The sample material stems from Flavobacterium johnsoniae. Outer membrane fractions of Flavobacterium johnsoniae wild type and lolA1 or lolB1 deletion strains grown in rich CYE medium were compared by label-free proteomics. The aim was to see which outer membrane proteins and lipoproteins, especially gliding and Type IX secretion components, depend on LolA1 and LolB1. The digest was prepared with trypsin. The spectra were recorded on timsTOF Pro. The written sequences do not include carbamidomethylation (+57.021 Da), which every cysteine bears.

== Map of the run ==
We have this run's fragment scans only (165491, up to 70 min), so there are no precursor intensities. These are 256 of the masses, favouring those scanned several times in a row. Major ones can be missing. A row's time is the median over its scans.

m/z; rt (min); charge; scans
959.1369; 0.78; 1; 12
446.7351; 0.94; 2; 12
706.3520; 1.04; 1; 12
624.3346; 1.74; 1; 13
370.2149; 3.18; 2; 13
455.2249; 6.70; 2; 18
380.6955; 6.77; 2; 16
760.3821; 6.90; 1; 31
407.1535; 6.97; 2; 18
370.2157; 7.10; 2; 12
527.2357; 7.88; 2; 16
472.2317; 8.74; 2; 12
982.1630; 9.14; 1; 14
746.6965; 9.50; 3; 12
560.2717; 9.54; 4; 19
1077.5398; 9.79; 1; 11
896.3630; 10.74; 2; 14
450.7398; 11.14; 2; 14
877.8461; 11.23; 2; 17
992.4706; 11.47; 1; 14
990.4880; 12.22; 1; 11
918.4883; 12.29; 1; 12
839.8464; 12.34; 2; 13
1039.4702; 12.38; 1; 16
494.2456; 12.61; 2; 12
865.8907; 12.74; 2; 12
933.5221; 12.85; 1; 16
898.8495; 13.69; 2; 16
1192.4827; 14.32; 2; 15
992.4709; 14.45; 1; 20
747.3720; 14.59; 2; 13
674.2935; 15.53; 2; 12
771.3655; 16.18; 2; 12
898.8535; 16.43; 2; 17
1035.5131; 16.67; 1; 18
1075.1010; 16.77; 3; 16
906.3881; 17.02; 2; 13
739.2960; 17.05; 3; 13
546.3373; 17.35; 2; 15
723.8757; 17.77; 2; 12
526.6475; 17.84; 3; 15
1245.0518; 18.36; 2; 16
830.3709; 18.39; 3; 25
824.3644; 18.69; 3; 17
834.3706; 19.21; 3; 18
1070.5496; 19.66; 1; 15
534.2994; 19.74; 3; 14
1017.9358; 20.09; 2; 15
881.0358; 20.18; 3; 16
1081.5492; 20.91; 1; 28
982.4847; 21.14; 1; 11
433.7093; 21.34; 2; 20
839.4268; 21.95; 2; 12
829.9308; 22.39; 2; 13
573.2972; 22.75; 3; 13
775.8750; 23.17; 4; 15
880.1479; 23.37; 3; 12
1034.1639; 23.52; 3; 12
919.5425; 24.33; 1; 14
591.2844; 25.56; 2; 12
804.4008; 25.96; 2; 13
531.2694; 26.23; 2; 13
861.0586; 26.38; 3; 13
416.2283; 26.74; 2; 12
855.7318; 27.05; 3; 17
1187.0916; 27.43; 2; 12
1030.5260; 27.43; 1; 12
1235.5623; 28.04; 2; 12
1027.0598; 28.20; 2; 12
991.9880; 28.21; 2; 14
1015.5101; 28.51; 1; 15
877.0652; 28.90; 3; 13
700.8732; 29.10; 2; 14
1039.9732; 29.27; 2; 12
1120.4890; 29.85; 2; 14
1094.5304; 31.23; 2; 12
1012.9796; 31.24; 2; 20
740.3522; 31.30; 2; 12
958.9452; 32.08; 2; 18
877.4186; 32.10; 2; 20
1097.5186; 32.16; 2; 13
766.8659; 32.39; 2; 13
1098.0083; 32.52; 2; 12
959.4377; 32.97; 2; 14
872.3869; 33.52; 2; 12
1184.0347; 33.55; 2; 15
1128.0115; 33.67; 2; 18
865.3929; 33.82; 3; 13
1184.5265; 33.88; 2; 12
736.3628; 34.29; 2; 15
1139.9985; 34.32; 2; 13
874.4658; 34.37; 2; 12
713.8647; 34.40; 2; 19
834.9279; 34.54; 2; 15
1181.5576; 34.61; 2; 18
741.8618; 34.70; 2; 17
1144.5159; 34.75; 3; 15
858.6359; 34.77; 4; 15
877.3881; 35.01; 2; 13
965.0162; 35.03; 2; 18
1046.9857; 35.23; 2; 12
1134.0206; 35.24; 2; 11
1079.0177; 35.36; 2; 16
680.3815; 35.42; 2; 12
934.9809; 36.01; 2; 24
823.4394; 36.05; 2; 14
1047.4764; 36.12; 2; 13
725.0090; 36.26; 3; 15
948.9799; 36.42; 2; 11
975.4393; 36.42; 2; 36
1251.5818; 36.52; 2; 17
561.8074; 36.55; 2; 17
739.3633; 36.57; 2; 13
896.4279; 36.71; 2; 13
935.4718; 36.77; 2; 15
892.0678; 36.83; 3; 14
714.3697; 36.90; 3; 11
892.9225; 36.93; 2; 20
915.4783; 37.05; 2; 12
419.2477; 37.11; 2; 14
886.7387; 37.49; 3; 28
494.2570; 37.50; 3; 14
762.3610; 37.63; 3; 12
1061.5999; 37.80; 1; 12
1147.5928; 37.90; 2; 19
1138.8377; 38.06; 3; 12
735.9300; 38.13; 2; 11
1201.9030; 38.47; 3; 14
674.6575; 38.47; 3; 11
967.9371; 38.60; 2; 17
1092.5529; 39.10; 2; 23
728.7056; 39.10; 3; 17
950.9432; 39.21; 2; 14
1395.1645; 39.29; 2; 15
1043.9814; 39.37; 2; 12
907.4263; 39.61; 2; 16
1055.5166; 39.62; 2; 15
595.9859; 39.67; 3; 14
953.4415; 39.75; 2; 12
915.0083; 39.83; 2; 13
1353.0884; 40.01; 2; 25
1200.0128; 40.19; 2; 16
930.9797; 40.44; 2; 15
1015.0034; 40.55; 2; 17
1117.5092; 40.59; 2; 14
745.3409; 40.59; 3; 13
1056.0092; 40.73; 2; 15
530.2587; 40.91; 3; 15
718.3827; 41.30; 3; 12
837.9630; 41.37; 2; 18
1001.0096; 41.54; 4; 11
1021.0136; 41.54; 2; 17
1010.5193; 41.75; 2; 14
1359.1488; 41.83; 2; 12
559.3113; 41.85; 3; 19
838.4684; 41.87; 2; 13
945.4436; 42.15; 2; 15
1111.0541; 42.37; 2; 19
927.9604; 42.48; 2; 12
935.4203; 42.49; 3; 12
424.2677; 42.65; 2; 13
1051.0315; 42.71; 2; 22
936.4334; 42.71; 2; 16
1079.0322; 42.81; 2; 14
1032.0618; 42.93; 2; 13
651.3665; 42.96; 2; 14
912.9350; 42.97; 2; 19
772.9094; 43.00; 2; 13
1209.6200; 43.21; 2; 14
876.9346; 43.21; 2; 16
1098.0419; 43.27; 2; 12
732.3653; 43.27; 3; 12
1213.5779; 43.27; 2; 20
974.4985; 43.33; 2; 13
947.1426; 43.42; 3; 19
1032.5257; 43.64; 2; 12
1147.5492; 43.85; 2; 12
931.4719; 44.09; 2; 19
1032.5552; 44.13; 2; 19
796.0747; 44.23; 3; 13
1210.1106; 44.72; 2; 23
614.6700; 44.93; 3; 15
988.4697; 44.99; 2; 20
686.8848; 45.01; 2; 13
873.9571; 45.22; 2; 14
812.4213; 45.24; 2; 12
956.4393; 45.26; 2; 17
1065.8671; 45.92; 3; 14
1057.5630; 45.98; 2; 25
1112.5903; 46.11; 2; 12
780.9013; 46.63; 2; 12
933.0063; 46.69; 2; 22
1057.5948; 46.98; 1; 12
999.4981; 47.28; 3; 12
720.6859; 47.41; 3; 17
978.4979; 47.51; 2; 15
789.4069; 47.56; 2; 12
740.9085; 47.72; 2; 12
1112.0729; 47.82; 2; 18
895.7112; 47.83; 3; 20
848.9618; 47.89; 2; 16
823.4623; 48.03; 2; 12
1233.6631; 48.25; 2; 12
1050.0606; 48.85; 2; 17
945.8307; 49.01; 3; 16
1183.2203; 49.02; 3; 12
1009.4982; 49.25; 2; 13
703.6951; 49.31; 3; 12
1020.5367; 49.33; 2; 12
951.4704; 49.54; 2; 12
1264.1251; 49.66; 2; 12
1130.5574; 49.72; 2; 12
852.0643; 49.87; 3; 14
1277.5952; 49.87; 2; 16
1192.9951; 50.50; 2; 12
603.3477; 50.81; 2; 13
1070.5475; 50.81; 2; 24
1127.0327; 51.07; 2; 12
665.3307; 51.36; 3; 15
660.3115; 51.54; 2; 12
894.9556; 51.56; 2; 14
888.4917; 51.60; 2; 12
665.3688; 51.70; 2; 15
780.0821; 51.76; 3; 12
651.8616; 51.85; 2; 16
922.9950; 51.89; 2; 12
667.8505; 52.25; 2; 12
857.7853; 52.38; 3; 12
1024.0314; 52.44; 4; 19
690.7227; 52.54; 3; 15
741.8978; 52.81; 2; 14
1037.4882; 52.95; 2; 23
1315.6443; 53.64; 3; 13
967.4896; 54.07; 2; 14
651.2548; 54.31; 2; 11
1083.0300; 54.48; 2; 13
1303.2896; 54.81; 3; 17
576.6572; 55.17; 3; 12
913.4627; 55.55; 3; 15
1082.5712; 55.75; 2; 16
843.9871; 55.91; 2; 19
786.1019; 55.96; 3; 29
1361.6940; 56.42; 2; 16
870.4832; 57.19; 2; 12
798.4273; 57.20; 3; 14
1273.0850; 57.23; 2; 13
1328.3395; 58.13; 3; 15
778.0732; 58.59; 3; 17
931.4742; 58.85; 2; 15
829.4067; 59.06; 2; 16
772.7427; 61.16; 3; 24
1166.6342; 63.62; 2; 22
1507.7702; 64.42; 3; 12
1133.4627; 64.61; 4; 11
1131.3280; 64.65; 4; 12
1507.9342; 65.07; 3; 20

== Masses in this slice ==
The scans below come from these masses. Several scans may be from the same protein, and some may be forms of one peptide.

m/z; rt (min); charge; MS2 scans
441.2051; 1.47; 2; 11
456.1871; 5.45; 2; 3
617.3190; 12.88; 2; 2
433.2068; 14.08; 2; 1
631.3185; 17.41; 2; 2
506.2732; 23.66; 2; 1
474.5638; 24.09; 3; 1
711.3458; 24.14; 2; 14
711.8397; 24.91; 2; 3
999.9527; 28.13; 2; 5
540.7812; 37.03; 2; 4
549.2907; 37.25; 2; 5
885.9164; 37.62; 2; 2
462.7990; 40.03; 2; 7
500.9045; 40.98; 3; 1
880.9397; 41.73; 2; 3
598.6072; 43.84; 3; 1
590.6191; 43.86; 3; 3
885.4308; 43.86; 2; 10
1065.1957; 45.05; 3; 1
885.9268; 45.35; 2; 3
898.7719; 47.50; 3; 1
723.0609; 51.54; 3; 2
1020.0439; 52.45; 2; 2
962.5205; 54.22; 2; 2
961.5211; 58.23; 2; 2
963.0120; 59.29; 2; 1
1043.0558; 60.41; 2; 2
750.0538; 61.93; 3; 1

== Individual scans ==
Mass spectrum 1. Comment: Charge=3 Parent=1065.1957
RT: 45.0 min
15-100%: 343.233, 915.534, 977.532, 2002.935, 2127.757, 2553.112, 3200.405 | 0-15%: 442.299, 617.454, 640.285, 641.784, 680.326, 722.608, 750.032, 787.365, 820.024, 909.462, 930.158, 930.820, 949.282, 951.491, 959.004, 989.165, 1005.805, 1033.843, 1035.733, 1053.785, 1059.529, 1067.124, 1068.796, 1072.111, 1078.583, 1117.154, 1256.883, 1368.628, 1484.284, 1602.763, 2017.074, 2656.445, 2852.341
Ranking:
- SVDCEANSTTIVVSQPENALTGDYTVVPVK | about even
Peak annotations:
y3 +PVK	343.233
y4 +V	442.299
y9	977.532
y10 +T	1078.583
y17^2+	909.462
y18^2+ +V	959.004
b19	2002.935
precursor-NH3^3+	1059.529

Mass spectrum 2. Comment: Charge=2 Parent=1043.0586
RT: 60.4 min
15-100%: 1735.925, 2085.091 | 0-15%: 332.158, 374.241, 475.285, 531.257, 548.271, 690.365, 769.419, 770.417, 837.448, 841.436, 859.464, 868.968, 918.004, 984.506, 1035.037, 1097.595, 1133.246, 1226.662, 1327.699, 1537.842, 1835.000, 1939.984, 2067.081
Ranking:
- YSVPTPLTELFFNTTINK | almost certain
Peak annotations:
y3 +INK	374.241
y4 +T	475.285
y6 +NT	690.365
y7 +F	837.448
y8 +F	984.506
y9 +L	1097.595
y10 +E	1226.662
y11 +T	1327.699
y13 +PL	1537.842
y13^2+	769.419
y15 +PT	1735.925
y16 +V	1835.000
y16^2+	918.004
b5	548.271
b8 +PLT	859.464
b3-H2O	332.158
b8-H2O	841.436
precursor	2085.091

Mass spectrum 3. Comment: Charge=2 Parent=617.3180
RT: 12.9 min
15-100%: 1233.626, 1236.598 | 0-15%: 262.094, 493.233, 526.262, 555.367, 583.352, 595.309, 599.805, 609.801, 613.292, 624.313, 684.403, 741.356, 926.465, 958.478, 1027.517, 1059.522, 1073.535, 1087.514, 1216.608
Ranking:
- VRDIVTNCEK | highly likely
Peak annotations:
b5	583.352
b6 +T	684.403
b8 +NC	958.478
b9 +E	1087.514
a9	1059.522
precursor	1233.626

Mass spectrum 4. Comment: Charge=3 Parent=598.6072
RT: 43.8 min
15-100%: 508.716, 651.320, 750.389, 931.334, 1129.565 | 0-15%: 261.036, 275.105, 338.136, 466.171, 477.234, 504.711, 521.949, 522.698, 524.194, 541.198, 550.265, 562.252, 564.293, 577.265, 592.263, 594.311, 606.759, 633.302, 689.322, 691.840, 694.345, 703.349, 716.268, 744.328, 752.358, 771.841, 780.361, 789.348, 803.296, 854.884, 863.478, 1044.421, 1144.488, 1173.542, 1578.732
Ranking:
- SEGDYINQLVSAGNFR, carrying an aluminium ion in place of three protons (+23.958 Da) at an undetermined site | about even
Peak annotations:
y5	564.293
y6 +S	651.320
y7 +V	750.389
y8 +L	863.478
b8	931.334
b9 +L	1044.421
y6-H2O	633.302

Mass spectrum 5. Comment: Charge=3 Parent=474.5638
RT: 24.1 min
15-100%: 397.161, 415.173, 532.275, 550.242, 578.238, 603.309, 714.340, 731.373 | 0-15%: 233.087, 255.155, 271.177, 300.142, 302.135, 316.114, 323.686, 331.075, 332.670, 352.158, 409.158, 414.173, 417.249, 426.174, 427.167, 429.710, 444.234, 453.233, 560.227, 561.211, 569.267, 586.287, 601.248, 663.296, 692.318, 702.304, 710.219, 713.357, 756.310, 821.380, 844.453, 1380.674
Ranking:
- HYNYIQADEIR | almost certain
Peak annotations:
y3 +EIR	417.249
y4 +D	532.275
y5 +A	603.309
y6 +Q	731.373
y7 +I	844.453
b3 +HYN	415.173
b4 +Y	578.238
y2-NH3	271.177
y5-NH3	586.287
y6-H2O	713.357
y6-NH3	714.340
b3-H2O	397.161
b4-H2O	560.227
b4-NH3	561.211
a4	550.242
internal ADE	316.114

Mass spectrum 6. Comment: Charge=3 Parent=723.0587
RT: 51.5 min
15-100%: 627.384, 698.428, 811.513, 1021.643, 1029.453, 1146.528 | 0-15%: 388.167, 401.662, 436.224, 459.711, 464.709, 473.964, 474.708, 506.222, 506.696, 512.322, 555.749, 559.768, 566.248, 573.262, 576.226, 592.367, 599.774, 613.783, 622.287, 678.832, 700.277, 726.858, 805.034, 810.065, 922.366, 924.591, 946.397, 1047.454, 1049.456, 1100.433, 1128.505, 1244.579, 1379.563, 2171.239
Ranking:
- DKNGCGNTVTVPILAPLELR | highly likely
Peak annotations:
y5	627.384
y6 +A	698.428
y7 +L	811.513
y8 +I	924.591
y9 +P	1021.643
b9	946.397
b10 +T	1047.454
b11 +V	1146.528
b12^2+ +P	622.287
b13^2+ +I	678.832
y4-H2O	512.322
b9-H2O^2+	464.709
b10-H2O	1029.453
b11-H2O	1128.505
b12-NH3^2+	613.783
b14-NH3^2+	726.858

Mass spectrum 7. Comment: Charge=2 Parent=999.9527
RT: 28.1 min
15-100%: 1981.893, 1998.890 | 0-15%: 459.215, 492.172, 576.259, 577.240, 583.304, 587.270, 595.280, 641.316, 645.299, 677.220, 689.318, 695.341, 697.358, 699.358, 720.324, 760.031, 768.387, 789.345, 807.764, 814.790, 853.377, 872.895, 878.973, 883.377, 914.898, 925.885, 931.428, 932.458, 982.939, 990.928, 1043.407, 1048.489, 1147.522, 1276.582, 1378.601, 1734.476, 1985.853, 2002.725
Ranking:
- GLSNSYTETDYAGGSYSVK | highly likely
Peak annotations:
y5	583.304
y7 +GG	697.358
y8 +A	768.387
y11 +TDY	1147.522
y12 +E	1276.582
y13^2+ +T	689.318
y17^2+	914.898
b5	459.215
precursor-H2O^2+	990.928
precursor	1998.890

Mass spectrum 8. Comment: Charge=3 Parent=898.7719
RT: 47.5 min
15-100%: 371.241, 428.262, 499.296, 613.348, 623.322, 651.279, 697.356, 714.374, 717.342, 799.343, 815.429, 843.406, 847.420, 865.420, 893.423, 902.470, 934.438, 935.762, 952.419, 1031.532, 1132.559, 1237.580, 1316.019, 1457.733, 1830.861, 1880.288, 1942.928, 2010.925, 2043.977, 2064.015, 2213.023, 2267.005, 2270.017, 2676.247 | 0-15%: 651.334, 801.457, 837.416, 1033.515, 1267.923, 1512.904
Ranking:
- AGPFDYTISGPMPDITESTTNAGPVR | highly likely
Peak annotations:
y3 +PVR	371.241
y4 +G	428.262
y5 +A	499.296
y6 +N	613.348
y8 +TT	815.429
y9 +S	902.470
y10 +E	1031.532
y11 +T	1132.559
y12^2+ +I	623.322
y14 +PD	1457.733
y16^2+ +PM	843.406
y19 +ISG	1942.928
y20 +T	2043.977
b6	651.279
b8 +TI	865.420
b12	1237.580
b22	2267.005
y7-NH3	697.356
b9-H2O	934.438
a8	837.416

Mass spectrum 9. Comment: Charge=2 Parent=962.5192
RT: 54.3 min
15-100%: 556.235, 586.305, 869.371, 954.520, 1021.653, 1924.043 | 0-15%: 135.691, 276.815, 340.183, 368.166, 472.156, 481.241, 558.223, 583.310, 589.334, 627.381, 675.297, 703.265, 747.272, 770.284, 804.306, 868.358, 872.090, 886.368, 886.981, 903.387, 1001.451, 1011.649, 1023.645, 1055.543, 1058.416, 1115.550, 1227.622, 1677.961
Against scan 6, the neutral mass is about 243.13 Da lighter. Shared peaks include scan 6's y5 and y9. Moved by the same mass: that scan's b11 to 903.387 (b9 here).
Ranking:
- NGCGNTVTVPILAPLELR | about even
Peak annotations:
y5	627.381
y9	1021.653
b9	903.387
b9-NH3	886.368
precursor	1924.043

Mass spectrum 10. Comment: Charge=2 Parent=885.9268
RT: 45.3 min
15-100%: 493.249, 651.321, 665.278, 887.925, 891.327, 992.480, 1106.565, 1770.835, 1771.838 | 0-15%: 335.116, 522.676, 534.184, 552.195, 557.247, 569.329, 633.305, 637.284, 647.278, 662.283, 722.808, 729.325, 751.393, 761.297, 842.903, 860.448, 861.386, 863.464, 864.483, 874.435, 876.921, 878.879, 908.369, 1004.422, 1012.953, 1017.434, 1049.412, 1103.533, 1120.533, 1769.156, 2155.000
Ranking:
- SEGDYINQ[+0.9840]LVSAGNFR | about even
- SEGDYIN[+0.9840]QLVSAGNFR | less likely
Too few site-determining ions to place the modification firmly.
Peak annotations for the first candidate:
y4	493.249
y6 +SA	651.321
y8 +LV	863.464
y10 +NQ[+0.9840]	1106.565
b5	552.195
b6 +I	665.278
b8 +NQ[+0.9840]	908.369
b10 +LV	1120.533
y6-H2O	633.305
b5-H2O	534.184
b6-H2O	647.278
b7-H2O	761.297
b8-NH3	891.327
b9-NH3	1004.422
a6	637.284
precursor-H2O^2+	876.921
precursor	1770.835
precursor M+1	1771.838

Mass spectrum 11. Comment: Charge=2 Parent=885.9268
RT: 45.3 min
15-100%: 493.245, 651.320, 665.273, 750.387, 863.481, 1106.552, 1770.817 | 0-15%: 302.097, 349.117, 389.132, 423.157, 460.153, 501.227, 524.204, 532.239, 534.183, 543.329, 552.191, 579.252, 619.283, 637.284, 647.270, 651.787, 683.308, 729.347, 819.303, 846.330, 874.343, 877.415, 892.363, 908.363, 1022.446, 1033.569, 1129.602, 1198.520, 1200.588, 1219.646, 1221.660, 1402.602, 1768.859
Ranking:
- SEGDYIN[+0.9840]QLVSAGNFR | about even
- SEGDYINQ[+0.9840]LVSAGNFR | about even
Too few site-determining ions to place the modification firmly.
Peak annotations for the first candidate:
y4	493.245
y6 +SA	651.320
y7 +V	750.387
y8 +L	863.481
y10 +N[+0.9840]Q	1106.552
y11 +I	1219.646
b4	389.132
b5 +Y	552.191
b6 +I	665.273
b8 +N[+0.9840]Q	908.363
b5-H2O	534.183
b6-H2O	647.270
a6	637.284
precursor-NH3^2+	877.415
precursor	1770.817
internal EGD	302.097

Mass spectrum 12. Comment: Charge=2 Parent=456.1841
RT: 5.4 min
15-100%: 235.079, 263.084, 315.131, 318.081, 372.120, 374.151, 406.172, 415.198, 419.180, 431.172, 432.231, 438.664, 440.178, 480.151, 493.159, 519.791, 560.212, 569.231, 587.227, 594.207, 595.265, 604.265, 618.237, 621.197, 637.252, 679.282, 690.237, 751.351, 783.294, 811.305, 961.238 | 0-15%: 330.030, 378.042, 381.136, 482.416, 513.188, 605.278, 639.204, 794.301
Ranking:
- CFGDNNGK | about even
Peak annotations:
y6	604.265
y7 +F	751.351
b4	480.151
b5 +N	594.207
y4-NH3	415.198
b6-H2O	690.237

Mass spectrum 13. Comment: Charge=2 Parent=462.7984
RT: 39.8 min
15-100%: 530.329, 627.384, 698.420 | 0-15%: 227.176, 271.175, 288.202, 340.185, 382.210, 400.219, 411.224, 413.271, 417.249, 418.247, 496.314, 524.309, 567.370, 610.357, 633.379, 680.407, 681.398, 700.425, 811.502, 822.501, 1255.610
Ranking:
- LIAPLELR | about even
- ILAPLELR | about even
Mass alone cannot separate the I and L versions.
Peak annotations for the first candidate:
y2 +LR	288.202
y3 +E	417.249
y4 +L	530.329
y5 +P	627.384
y6 +A	698.420
y7 +I	811.502
b2 +LI	227.176
y2-NH3	271.175
y3-NH3	400.219
y5-NH3	610.357
y6-H2O	680.407
y6-NH3	681.398
internal PLE	340.185
internal APLE	411.224

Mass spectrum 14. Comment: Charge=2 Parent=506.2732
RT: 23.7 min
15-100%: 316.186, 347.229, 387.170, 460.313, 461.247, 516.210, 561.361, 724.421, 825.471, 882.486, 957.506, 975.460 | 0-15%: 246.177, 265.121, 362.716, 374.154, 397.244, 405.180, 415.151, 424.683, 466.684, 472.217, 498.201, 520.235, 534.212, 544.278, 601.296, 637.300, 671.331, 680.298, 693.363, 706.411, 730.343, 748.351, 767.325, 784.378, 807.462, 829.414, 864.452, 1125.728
Ranking:
- EGTYTITVK | almost certain
Peak annotations:
y3 +TVK	347.229
y4 +I	460.313
y5 +T	561.361
y6 +Y	724.421
y6^2+	362.716
y7 +T	825.471
y8 +G	882.486
y6-H2O	706.411
y7-H2O	807.462
b7-H2O	748.351
internal TIT	316.186

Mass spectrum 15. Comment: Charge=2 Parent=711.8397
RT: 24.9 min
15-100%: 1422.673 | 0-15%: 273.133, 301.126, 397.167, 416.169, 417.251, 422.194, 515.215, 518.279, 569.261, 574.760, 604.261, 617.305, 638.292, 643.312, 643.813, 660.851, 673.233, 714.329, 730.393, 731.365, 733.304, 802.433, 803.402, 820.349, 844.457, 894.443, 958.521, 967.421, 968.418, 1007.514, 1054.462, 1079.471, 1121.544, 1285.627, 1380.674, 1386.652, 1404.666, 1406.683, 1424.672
Ranking:
- HYNYIQADEIR as its M+1 isotope | about even
- HYN[+0.9840]YIQADEIR | less likely
Either deamidation, or the instrument picked a heavier isotope.
Peak annotations for the first candidate:
y3 +EIR	417.251
y6 +QAD	731.365
y7 +I	844.457
y8 +Y	1007.514
y9 +N	1121.544
b2 +HY	301.126
y6-NH3	714.329
b3-H2O	397.167
a2	273.133

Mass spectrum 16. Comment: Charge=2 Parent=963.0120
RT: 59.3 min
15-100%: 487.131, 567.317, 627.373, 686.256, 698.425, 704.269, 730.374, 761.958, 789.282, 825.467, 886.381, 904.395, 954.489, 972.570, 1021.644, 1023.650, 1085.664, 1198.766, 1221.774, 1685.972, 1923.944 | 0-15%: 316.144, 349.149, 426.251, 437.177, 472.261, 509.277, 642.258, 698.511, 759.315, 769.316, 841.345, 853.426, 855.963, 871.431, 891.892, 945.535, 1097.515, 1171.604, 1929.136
Ranking:
- N[+0.9840]GCGNTVTVPILAPLELR | less likely
- NGCGN[+0.9840]TVTVPILAPLELR | less likely
Too few site-determining ions to place the modification firmly.
Peak annotations for the first candidate:
y5	627.373
y6 +A	698.425
y9 +PIL	1021.644
y11 +TV	1221.774
b7	704.269
b9 +TV	904.395
b5-NH3	487.131
b7-H2O	686.256
b9-H2O	886.381
b11-NH3	1097.515
precursor-NH3^2+	954.489

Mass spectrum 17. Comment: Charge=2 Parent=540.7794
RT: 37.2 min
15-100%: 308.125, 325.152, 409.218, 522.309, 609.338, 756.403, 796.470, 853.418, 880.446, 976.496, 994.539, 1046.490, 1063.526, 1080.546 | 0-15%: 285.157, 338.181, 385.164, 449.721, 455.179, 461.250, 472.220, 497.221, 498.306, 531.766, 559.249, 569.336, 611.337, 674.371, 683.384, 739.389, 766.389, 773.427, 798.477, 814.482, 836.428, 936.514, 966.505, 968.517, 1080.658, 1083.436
Ranking:
- NLN[-17.0265]FSIAYR | more likely than not
Peak annotations:
y2 +YR	338.181
y3 +A	409.218
y4 +I	522.309
y5 +S	609.338
y6 +F	756.403
y7 +N[-17.0265]	853.418
y8 +L	966.505
b3 +NLN[-17.0265]	325.152
b4 +F	472.220
b5 +S	559.249
y6-NH3	739.389
b3-NH3	308.125
precursor-H2O^2+	531.766
precursor	1080.546

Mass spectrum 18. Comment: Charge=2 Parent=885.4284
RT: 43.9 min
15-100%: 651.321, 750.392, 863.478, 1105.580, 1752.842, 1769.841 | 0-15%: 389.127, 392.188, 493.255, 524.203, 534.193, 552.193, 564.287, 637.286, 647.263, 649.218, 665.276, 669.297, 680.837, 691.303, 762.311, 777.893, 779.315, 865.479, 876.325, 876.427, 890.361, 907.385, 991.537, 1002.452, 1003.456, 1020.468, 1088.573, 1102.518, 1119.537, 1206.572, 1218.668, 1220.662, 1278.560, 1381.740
Ranking:
- SEGDYINQLVSAGNFR | almost certain
Peak annotations:
y4	493.255
y5 +A	564.287
y6 +S	651.321
y7 +V	750.392
y8 +L	863.478
y9 +Q	991.537
y10 +N	1105.580
y11 +I	1218.668
y12 +Y	1381.740
b4	389.127
b5 +Y	552.193
b6 +I	665.276
b7 +N	779.315
b8 +Q	907.385
b9 +L	1020.468
b10 +V	1119.537
b11 +S	1206.572
b5-H2O	534.193
b6-H2O	647.263
b8-NH3	890.361
b9-H2O	1002.452
b9-NH3	1003.456
b10-NH3	1102.518
a5	524.203
a6	637.286
precursor-H2O^2+	876.427

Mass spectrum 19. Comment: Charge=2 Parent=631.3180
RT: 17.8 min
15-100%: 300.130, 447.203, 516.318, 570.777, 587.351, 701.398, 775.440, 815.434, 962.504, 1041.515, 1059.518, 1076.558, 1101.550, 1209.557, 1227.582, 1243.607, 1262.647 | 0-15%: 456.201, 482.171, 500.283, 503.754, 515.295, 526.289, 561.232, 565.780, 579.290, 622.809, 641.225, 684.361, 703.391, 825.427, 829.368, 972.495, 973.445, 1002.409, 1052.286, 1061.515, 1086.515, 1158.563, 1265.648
Ranking:
- NANFNNAQQLK | almost certain
Peak annotations:
y4	516.318
y5 +A	587.351
y6 +N	701.398
y7 +N	815.434
y8 +F	962.504
y9 +N	1076.558
b3 +NAN	300.130
b4 +F	447.203
b5 +N	561.232
y6-NH3	684.361
y9-NH3	1059.518
y10-NH3^2+	565.780
precursor-NH3^2+	622.809

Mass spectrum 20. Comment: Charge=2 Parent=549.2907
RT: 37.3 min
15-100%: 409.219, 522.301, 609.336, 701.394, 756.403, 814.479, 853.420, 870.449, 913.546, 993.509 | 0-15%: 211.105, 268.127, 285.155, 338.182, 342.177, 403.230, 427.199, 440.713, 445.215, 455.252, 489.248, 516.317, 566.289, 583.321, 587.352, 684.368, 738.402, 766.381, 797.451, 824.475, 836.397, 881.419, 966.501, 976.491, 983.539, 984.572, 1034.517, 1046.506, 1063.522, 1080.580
Ranking:
- NLNFSIAYR | almost certain
Peak annotations:
y2 +YR	338.182
y3 +A	409.219
y4 +I	522.301
y5 +S	609.336
y6 +F	756.403
y7 +N	870.449
y8 +L	983.539
b3 +NLN	342.177
b4 +F	489.248
y7-NH3	853.420
y8-NH3	966.501
b2-NH3	211.105

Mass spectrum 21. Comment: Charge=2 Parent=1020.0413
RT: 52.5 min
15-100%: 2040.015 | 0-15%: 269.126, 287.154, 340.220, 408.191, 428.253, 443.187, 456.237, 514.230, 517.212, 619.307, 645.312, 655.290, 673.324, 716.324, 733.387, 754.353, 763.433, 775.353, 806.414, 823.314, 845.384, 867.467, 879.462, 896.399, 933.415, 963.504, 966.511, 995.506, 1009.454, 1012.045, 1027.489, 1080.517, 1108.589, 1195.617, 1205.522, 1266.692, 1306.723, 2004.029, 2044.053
Ranking:
- INSFASLLLNSNNEIVYK | about even
Peak annotations:
y7	879.462
y9 +NS	1080.517
y11 +LL	1306.723
y17^2+	963.504
b7	733.387

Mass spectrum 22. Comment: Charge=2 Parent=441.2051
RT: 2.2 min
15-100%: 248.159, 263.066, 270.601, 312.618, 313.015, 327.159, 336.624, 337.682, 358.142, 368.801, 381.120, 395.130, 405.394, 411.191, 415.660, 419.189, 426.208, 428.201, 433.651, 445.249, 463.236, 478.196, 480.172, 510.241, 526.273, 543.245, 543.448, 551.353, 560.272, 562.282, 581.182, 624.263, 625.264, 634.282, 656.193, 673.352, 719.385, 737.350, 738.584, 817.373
Ranking:
- GSLDM[+15.9949]NTK | highly likely
Peak annotations:
y2 +TK	248.159
y5 +DM[+15.9949]N	624.263
y6 +L	737.350
y6-CH4SO	673.352

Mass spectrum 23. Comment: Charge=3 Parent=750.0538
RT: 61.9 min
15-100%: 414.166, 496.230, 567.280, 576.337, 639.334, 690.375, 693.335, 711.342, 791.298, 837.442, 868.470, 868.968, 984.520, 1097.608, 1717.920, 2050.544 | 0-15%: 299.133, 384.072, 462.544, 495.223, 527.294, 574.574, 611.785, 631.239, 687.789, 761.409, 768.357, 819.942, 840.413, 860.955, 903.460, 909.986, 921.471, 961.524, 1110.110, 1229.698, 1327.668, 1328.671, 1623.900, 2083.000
Compared with scan 2, this peptide measures about 163.04 Da heavier. Shared peaks include that scan's y6, y7, y8 and y9.
Ranking:
- YYSVPTPLTELFFNTTINK | almost certain
Peak annotations:
y5	576.337
y6 +N	690.375
y7 +F	837.442
y8 +F	984.520
y9 +L	1097.608
y11 +TE	1327.668
y14^2+ +TPL	819.942
y15^2+ +P	868.470
y17^2+ +SV	961.524
b3 +YYS	414.166
b6 +VPT	711.342
b8 +PL	921.471
y15-H2O	1717.920
b4-H2O	495.223
b6-H2O	693.335
b8-H2O	903.460
internal PTPLTE	639.334
y15^2+ M+1	868.968
y11 M+1	1328.671

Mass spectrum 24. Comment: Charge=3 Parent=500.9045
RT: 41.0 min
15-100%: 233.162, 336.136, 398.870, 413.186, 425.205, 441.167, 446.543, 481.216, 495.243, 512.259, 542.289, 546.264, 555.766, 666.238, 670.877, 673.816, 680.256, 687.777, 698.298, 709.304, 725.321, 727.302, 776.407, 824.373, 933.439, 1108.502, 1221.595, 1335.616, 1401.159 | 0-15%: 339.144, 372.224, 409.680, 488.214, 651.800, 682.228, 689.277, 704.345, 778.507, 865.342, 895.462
Ranking:
- HSTDHFVHFLNF | almost certain
Peak annotations:
y6	776.407
b4	441.167
b7 +HFV	824.373
b8^2+ +H	481.216
b9 +F	1108.502
b10 +L	1221.595
b11 +N	1335.616
y11-NH3^2+	673.816
internal HFLN	512.259

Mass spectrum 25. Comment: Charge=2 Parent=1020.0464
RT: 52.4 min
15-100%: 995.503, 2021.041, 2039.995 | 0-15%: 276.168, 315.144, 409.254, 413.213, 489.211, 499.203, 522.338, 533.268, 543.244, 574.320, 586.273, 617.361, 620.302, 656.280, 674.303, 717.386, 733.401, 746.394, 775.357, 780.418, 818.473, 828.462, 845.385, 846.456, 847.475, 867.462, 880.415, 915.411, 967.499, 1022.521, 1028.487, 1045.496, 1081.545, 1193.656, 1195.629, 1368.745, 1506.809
Ranking:
- INSFASLLLNSNNEIVYK | highly likely
Peak annotations:
y4	522.338
y13	1506.809
b5	533.268
b6 +S	620.302
b7 +L	733.401
b8 +L	846.456
y14-H2O^2+	780.418
b8-H2O	828.462
a8	818.473

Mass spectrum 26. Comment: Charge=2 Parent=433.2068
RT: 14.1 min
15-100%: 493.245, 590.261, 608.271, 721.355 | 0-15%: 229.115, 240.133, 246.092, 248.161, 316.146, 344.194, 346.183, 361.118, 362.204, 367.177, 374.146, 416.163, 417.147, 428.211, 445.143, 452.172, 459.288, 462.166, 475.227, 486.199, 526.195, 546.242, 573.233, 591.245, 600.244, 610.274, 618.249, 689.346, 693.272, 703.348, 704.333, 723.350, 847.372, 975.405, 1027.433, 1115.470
Compared with scan 22, this peptide measures about 16.00 Da lighter. Recurring here: that scan's y2. Shifted by that mass: scan 22's y5 to 608.271, y6 to 721.355.
Ranking:
- GSLDMNTK | almost certain
Peak annotations:
y2 +TK	248.161
y3 +N	362.204
y4 +M	493.245
y5 +D	608.271
y6 +L	721.355
y3-H2O	344.194
y5-H2O	590.261
y5-NH3	591.245
y6-H2O	703.348
y6-NH3	704.333
b3-H2O	240.133
b5-H2O	486.199
b6-H2O	600.244
internal MN	246.092
internal DMN	361.118
internal DMNT	462.166

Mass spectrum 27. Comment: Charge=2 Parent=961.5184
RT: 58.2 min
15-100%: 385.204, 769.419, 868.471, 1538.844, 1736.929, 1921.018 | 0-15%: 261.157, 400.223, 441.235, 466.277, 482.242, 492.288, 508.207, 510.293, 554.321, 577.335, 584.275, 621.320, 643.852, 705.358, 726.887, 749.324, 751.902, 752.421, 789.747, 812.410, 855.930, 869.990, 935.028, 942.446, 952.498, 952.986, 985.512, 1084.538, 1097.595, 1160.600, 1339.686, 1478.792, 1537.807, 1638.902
Ranking:
- SVPTPLTELFFNTTINK | more likely than not
Peak annotations:
y2 +NK	261.157
y9	1097.595
y13	1537.807
y13^2+	769.419
y14 +T	1638.902
y15^2+ +P	868.471
b4	385.204
b6-H2O	577.335
precursor-H2O^2+	952.498
precursor-NH3^2+	952.986
internal PLTE	441.235
internal PTPLT	510.293
internal PLTEL	554.321

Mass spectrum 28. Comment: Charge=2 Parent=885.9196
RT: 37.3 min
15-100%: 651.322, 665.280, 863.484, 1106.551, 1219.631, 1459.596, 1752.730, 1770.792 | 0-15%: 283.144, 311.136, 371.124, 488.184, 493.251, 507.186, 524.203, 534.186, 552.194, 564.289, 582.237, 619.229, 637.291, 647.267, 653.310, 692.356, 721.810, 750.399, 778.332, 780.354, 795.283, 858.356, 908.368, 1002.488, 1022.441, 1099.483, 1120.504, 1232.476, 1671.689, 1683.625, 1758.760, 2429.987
Compared with scan 18, this peptide measures about 0.98 Da heavier. The peaks in common include scan 18's b5, b6, y4, y5, y6, y7 and y8. Shifted by that mass: that scan's b8 to 908.368, b10 to 1120.504, y10 to 1106.551, y11 to 1219.631.
Ranking:
- SEGDYINQ[+0.9840]LVSAGNFR | about even
- SEGDYIN[+0.9840]QLVSAGNFR | about even
Too few site-determining ions to place the modification firmly.
Peak annotations for the first candidate:
y4	493.251
y5 +A	564.289
y6 +S	651.322
y7 +V	750.399
y8 +L	863.484
y10 +NQ[+0.9840]	1106.551
y11 +I	1219.631
b5	552.194
b6 +I	665.280
b8 +NQ[+0.9840]	908.368
b10 +LV	1120.504
b4-H2O	371.124
b5-H2O	534.186
b6-H2O	647.267
a5	524.203

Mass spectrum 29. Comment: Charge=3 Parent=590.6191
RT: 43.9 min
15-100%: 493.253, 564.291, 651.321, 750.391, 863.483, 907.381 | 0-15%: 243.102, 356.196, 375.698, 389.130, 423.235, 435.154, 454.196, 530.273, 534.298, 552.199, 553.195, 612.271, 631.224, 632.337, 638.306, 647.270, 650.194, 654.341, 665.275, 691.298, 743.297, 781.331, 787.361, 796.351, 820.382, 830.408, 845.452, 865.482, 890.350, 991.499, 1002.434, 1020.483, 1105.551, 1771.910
Same neutral mass as scan 18, in a different charge state and at about the same time. Recurring here: scan 18's b6, b8, b9, y4, y5, y6, y7 and y8.
Ranking:
- SEGDYINQLVSAGNFR | almost certain
Peak annotations:
y4	493.253
y5 +A	564.291
y6 +S	651.321
y7 +V	750.391
y7^2+	375.698
y8 +L	863.483
b4	389.130
b5 +Y	552.199
b6 +I	665.275
b8 +NQ	907.381
b9 +L	1020.483
y8-H2O	845.452
y8-H2O^2+	423.235
b6-H2O	647.270
b8-NH3	890.350
internal INQ	356.196

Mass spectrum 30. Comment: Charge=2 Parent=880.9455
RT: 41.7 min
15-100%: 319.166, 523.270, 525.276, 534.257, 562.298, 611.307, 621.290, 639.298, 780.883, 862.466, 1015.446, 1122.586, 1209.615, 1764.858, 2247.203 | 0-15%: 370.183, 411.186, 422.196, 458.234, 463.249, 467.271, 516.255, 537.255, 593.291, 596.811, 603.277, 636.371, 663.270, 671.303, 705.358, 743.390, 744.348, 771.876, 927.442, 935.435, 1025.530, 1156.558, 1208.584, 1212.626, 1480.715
Ranking:
- SLTSYSPYPEIGFTAK | highly likely
Peak annotations:
y6	636.371
y8 +PE	862.466
y9 +Y	1025.530
y10 +P	1122.586
y11 +S	1209.615
y14^2+ +TSY	780.883
b6	639.298
y14-H2O^2+	771.876
b5-H2O	534.257
b6-H2O	621.290
a6	611.307

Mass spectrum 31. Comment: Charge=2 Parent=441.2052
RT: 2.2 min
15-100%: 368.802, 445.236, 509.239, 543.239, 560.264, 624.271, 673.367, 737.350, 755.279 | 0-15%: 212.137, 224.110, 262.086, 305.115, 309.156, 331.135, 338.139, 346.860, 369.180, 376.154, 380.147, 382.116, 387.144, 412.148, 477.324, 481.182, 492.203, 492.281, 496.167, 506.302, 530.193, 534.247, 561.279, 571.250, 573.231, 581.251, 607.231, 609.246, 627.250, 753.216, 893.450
Relative to scan 26, the neutral mass is about 16.00 Da heavier. Shifted by that mass: that scan's y4 to 509.239, y5 to 624.271, y6 to 737.350.
Ranking:
- GSLDM[+15.9949]NTK | highly likely
Peak annotations:
y4	509.239
y5 +D	624.271
y6 +L	737.350
y6^2+	369.180
y4-NH3	492.203
y5-CH4SO	560.264
y5-NH3	607.231
internal LDM[+15.9949]	376.154

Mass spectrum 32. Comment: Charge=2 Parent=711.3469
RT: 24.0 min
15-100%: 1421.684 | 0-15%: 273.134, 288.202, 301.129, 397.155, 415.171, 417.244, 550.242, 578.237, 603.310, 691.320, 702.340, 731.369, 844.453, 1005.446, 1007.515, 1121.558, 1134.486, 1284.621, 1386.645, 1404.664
Same neutral mass as scan 5, at another charge and at about the same time. Recurring here: scan 5's b3, b4, y3, y5, y6 and y7.
Ranking:
- HYNYIQADEIR | almost certain
Peak annotations:
y2 +IR	288.202
y3 +E	417.244
y5 +AD	603.310
y6 +Q	731.369
y7 +I	844.453
y8 +Y	1007.515
y9 +N	1121.558
y10 +Y	1284.621
b2 +HY	301.129
b3 +N	415.171
b4 +Y	578.237
b5 +I	691.320
b8 +QAD	1005.446
b9 +E	1134.486
a2	273.134
a4	550.242
precursor-H2O^2+	702.340
precursor	1421.684

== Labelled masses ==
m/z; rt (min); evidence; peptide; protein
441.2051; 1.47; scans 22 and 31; GSLDM[+15.9949]NTK; Porin (A5FIK3)
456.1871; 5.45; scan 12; CFGDNNGK (uncertain); sprB, if the peptide is right
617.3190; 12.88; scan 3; VRDIVTNCEK; sprB
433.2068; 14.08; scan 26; GSLDMNTK; Porin (A5FIK3)
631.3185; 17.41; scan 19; NANFNNAQQLK; Uncharacterized protein (A5FNP3)
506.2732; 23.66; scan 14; EGTYTITVK; sprB
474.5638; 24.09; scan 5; HYNYIQADEIR; Porin (A5FIK3)
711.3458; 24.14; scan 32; HYNYIQADEIR; Porin (A5FIK3)
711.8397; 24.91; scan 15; HYNYIQADEIR as its M+1 isotope (uncertain); Porin (A5FIK3)
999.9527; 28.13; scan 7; GLSNSYTETDYAGGSYSVK; sprB
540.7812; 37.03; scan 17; NLN[-17.0265]FSIAYR (uncertain); Porin (A5FIK3), if the peptide is right
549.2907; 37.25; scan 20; NLNFSIAYR; Porin (A5FIK3)
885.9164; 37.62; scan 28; SEGDYINQ[+0.9840]LVSAGNFR (site uncertain); Porin (A5FIK3)
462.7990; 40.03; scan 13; LIAPLELR (I or L uncertain); sprB
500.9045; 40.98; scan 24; HSTDHFVHFLNF; Uncharacterized protein (A5FNP3)
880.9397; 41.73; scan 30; SLTSYSPYPEIGFTAK; Porin (A5FIK3)
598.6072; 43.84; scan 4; SEGDYINQLVSAGNFR, carrying an aluminium ion in place of three protons (+23.958 Da) at an undetermined site (only a guess); Porin (A5FIK3), if the peptide is right
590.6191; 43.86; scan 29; SEGDYINQLVSAGNFR; Porin (A5FIK3)
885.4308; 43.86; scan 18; SEGDYINQLVSAGNFR; Porin (A5FIK3)
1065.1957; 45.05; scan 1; SVDCEANSTTIVVSQPENALTGDYTVVPVK (uncertain); sprB, if the peptide is right
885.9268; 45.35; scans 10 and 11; SEGDYIN[+0.9840]QLVSAGNFR (site uncertain); Porin (A5FIK3)
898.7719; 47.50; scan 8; AGPFDYTISGPMPDITESTTNAGPVR; sprB
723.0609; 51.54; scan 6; DKNGCGNTVTVPILAPLELR; sprB
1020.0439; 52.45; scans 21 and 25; INSFASLLLNSNNEIVYK; Uncharacterized protein (A5FNP3)
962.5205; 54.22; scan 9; NGCGNTVTVPILAPLELR (uncertain); sprB, if the peptide is right
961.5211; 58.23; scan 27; SVPTPLTELFFNTTINK (uncertain); Porin (A5FIK3), if the peptide is right
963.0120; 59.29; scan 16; N[+0.9840]GCGNTVTVPILAPLELR (only a guess); sprB, if the peptide is right
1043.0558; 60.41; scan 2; YSVPTPLTELFFNTTINK; Porin (A5FIK3)
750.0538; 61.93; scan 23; YYSVPTPLTELFFNTTINK; Porin (A5FIK3)

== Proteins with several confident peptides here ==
- Scans 2, 5, 11, 15, 18, 20, 22, 23, 26, 28, 29, 30, 31 and 32: 7 peptides of Porin (Fjoh_1926, A5FIK3). These scans cover residues 26-33, 104-149, 164-172 and 176-191 of its 657 residues. Scans 4, 10, 17 and 27 may belong here too.
- Scans 3, 6, 7, 8, 13 and 14: 6 peptides of SprB (sprB, A1E5U5). These scans cover residues 5297-5316, 5375-5384, 5535-5553, 5694-5719 and 5811-5819 of its 6497 residues. Scans 1, 9, 12 and 16 may belong here too.
- Scans 19, 24 and 25: 3 peptides of Uncharacterized protein (Fjoh_0144, A5FNP3). These scans cover residues 55-72 and 100-122 of its 122 residues. Scan 21 may belong here too.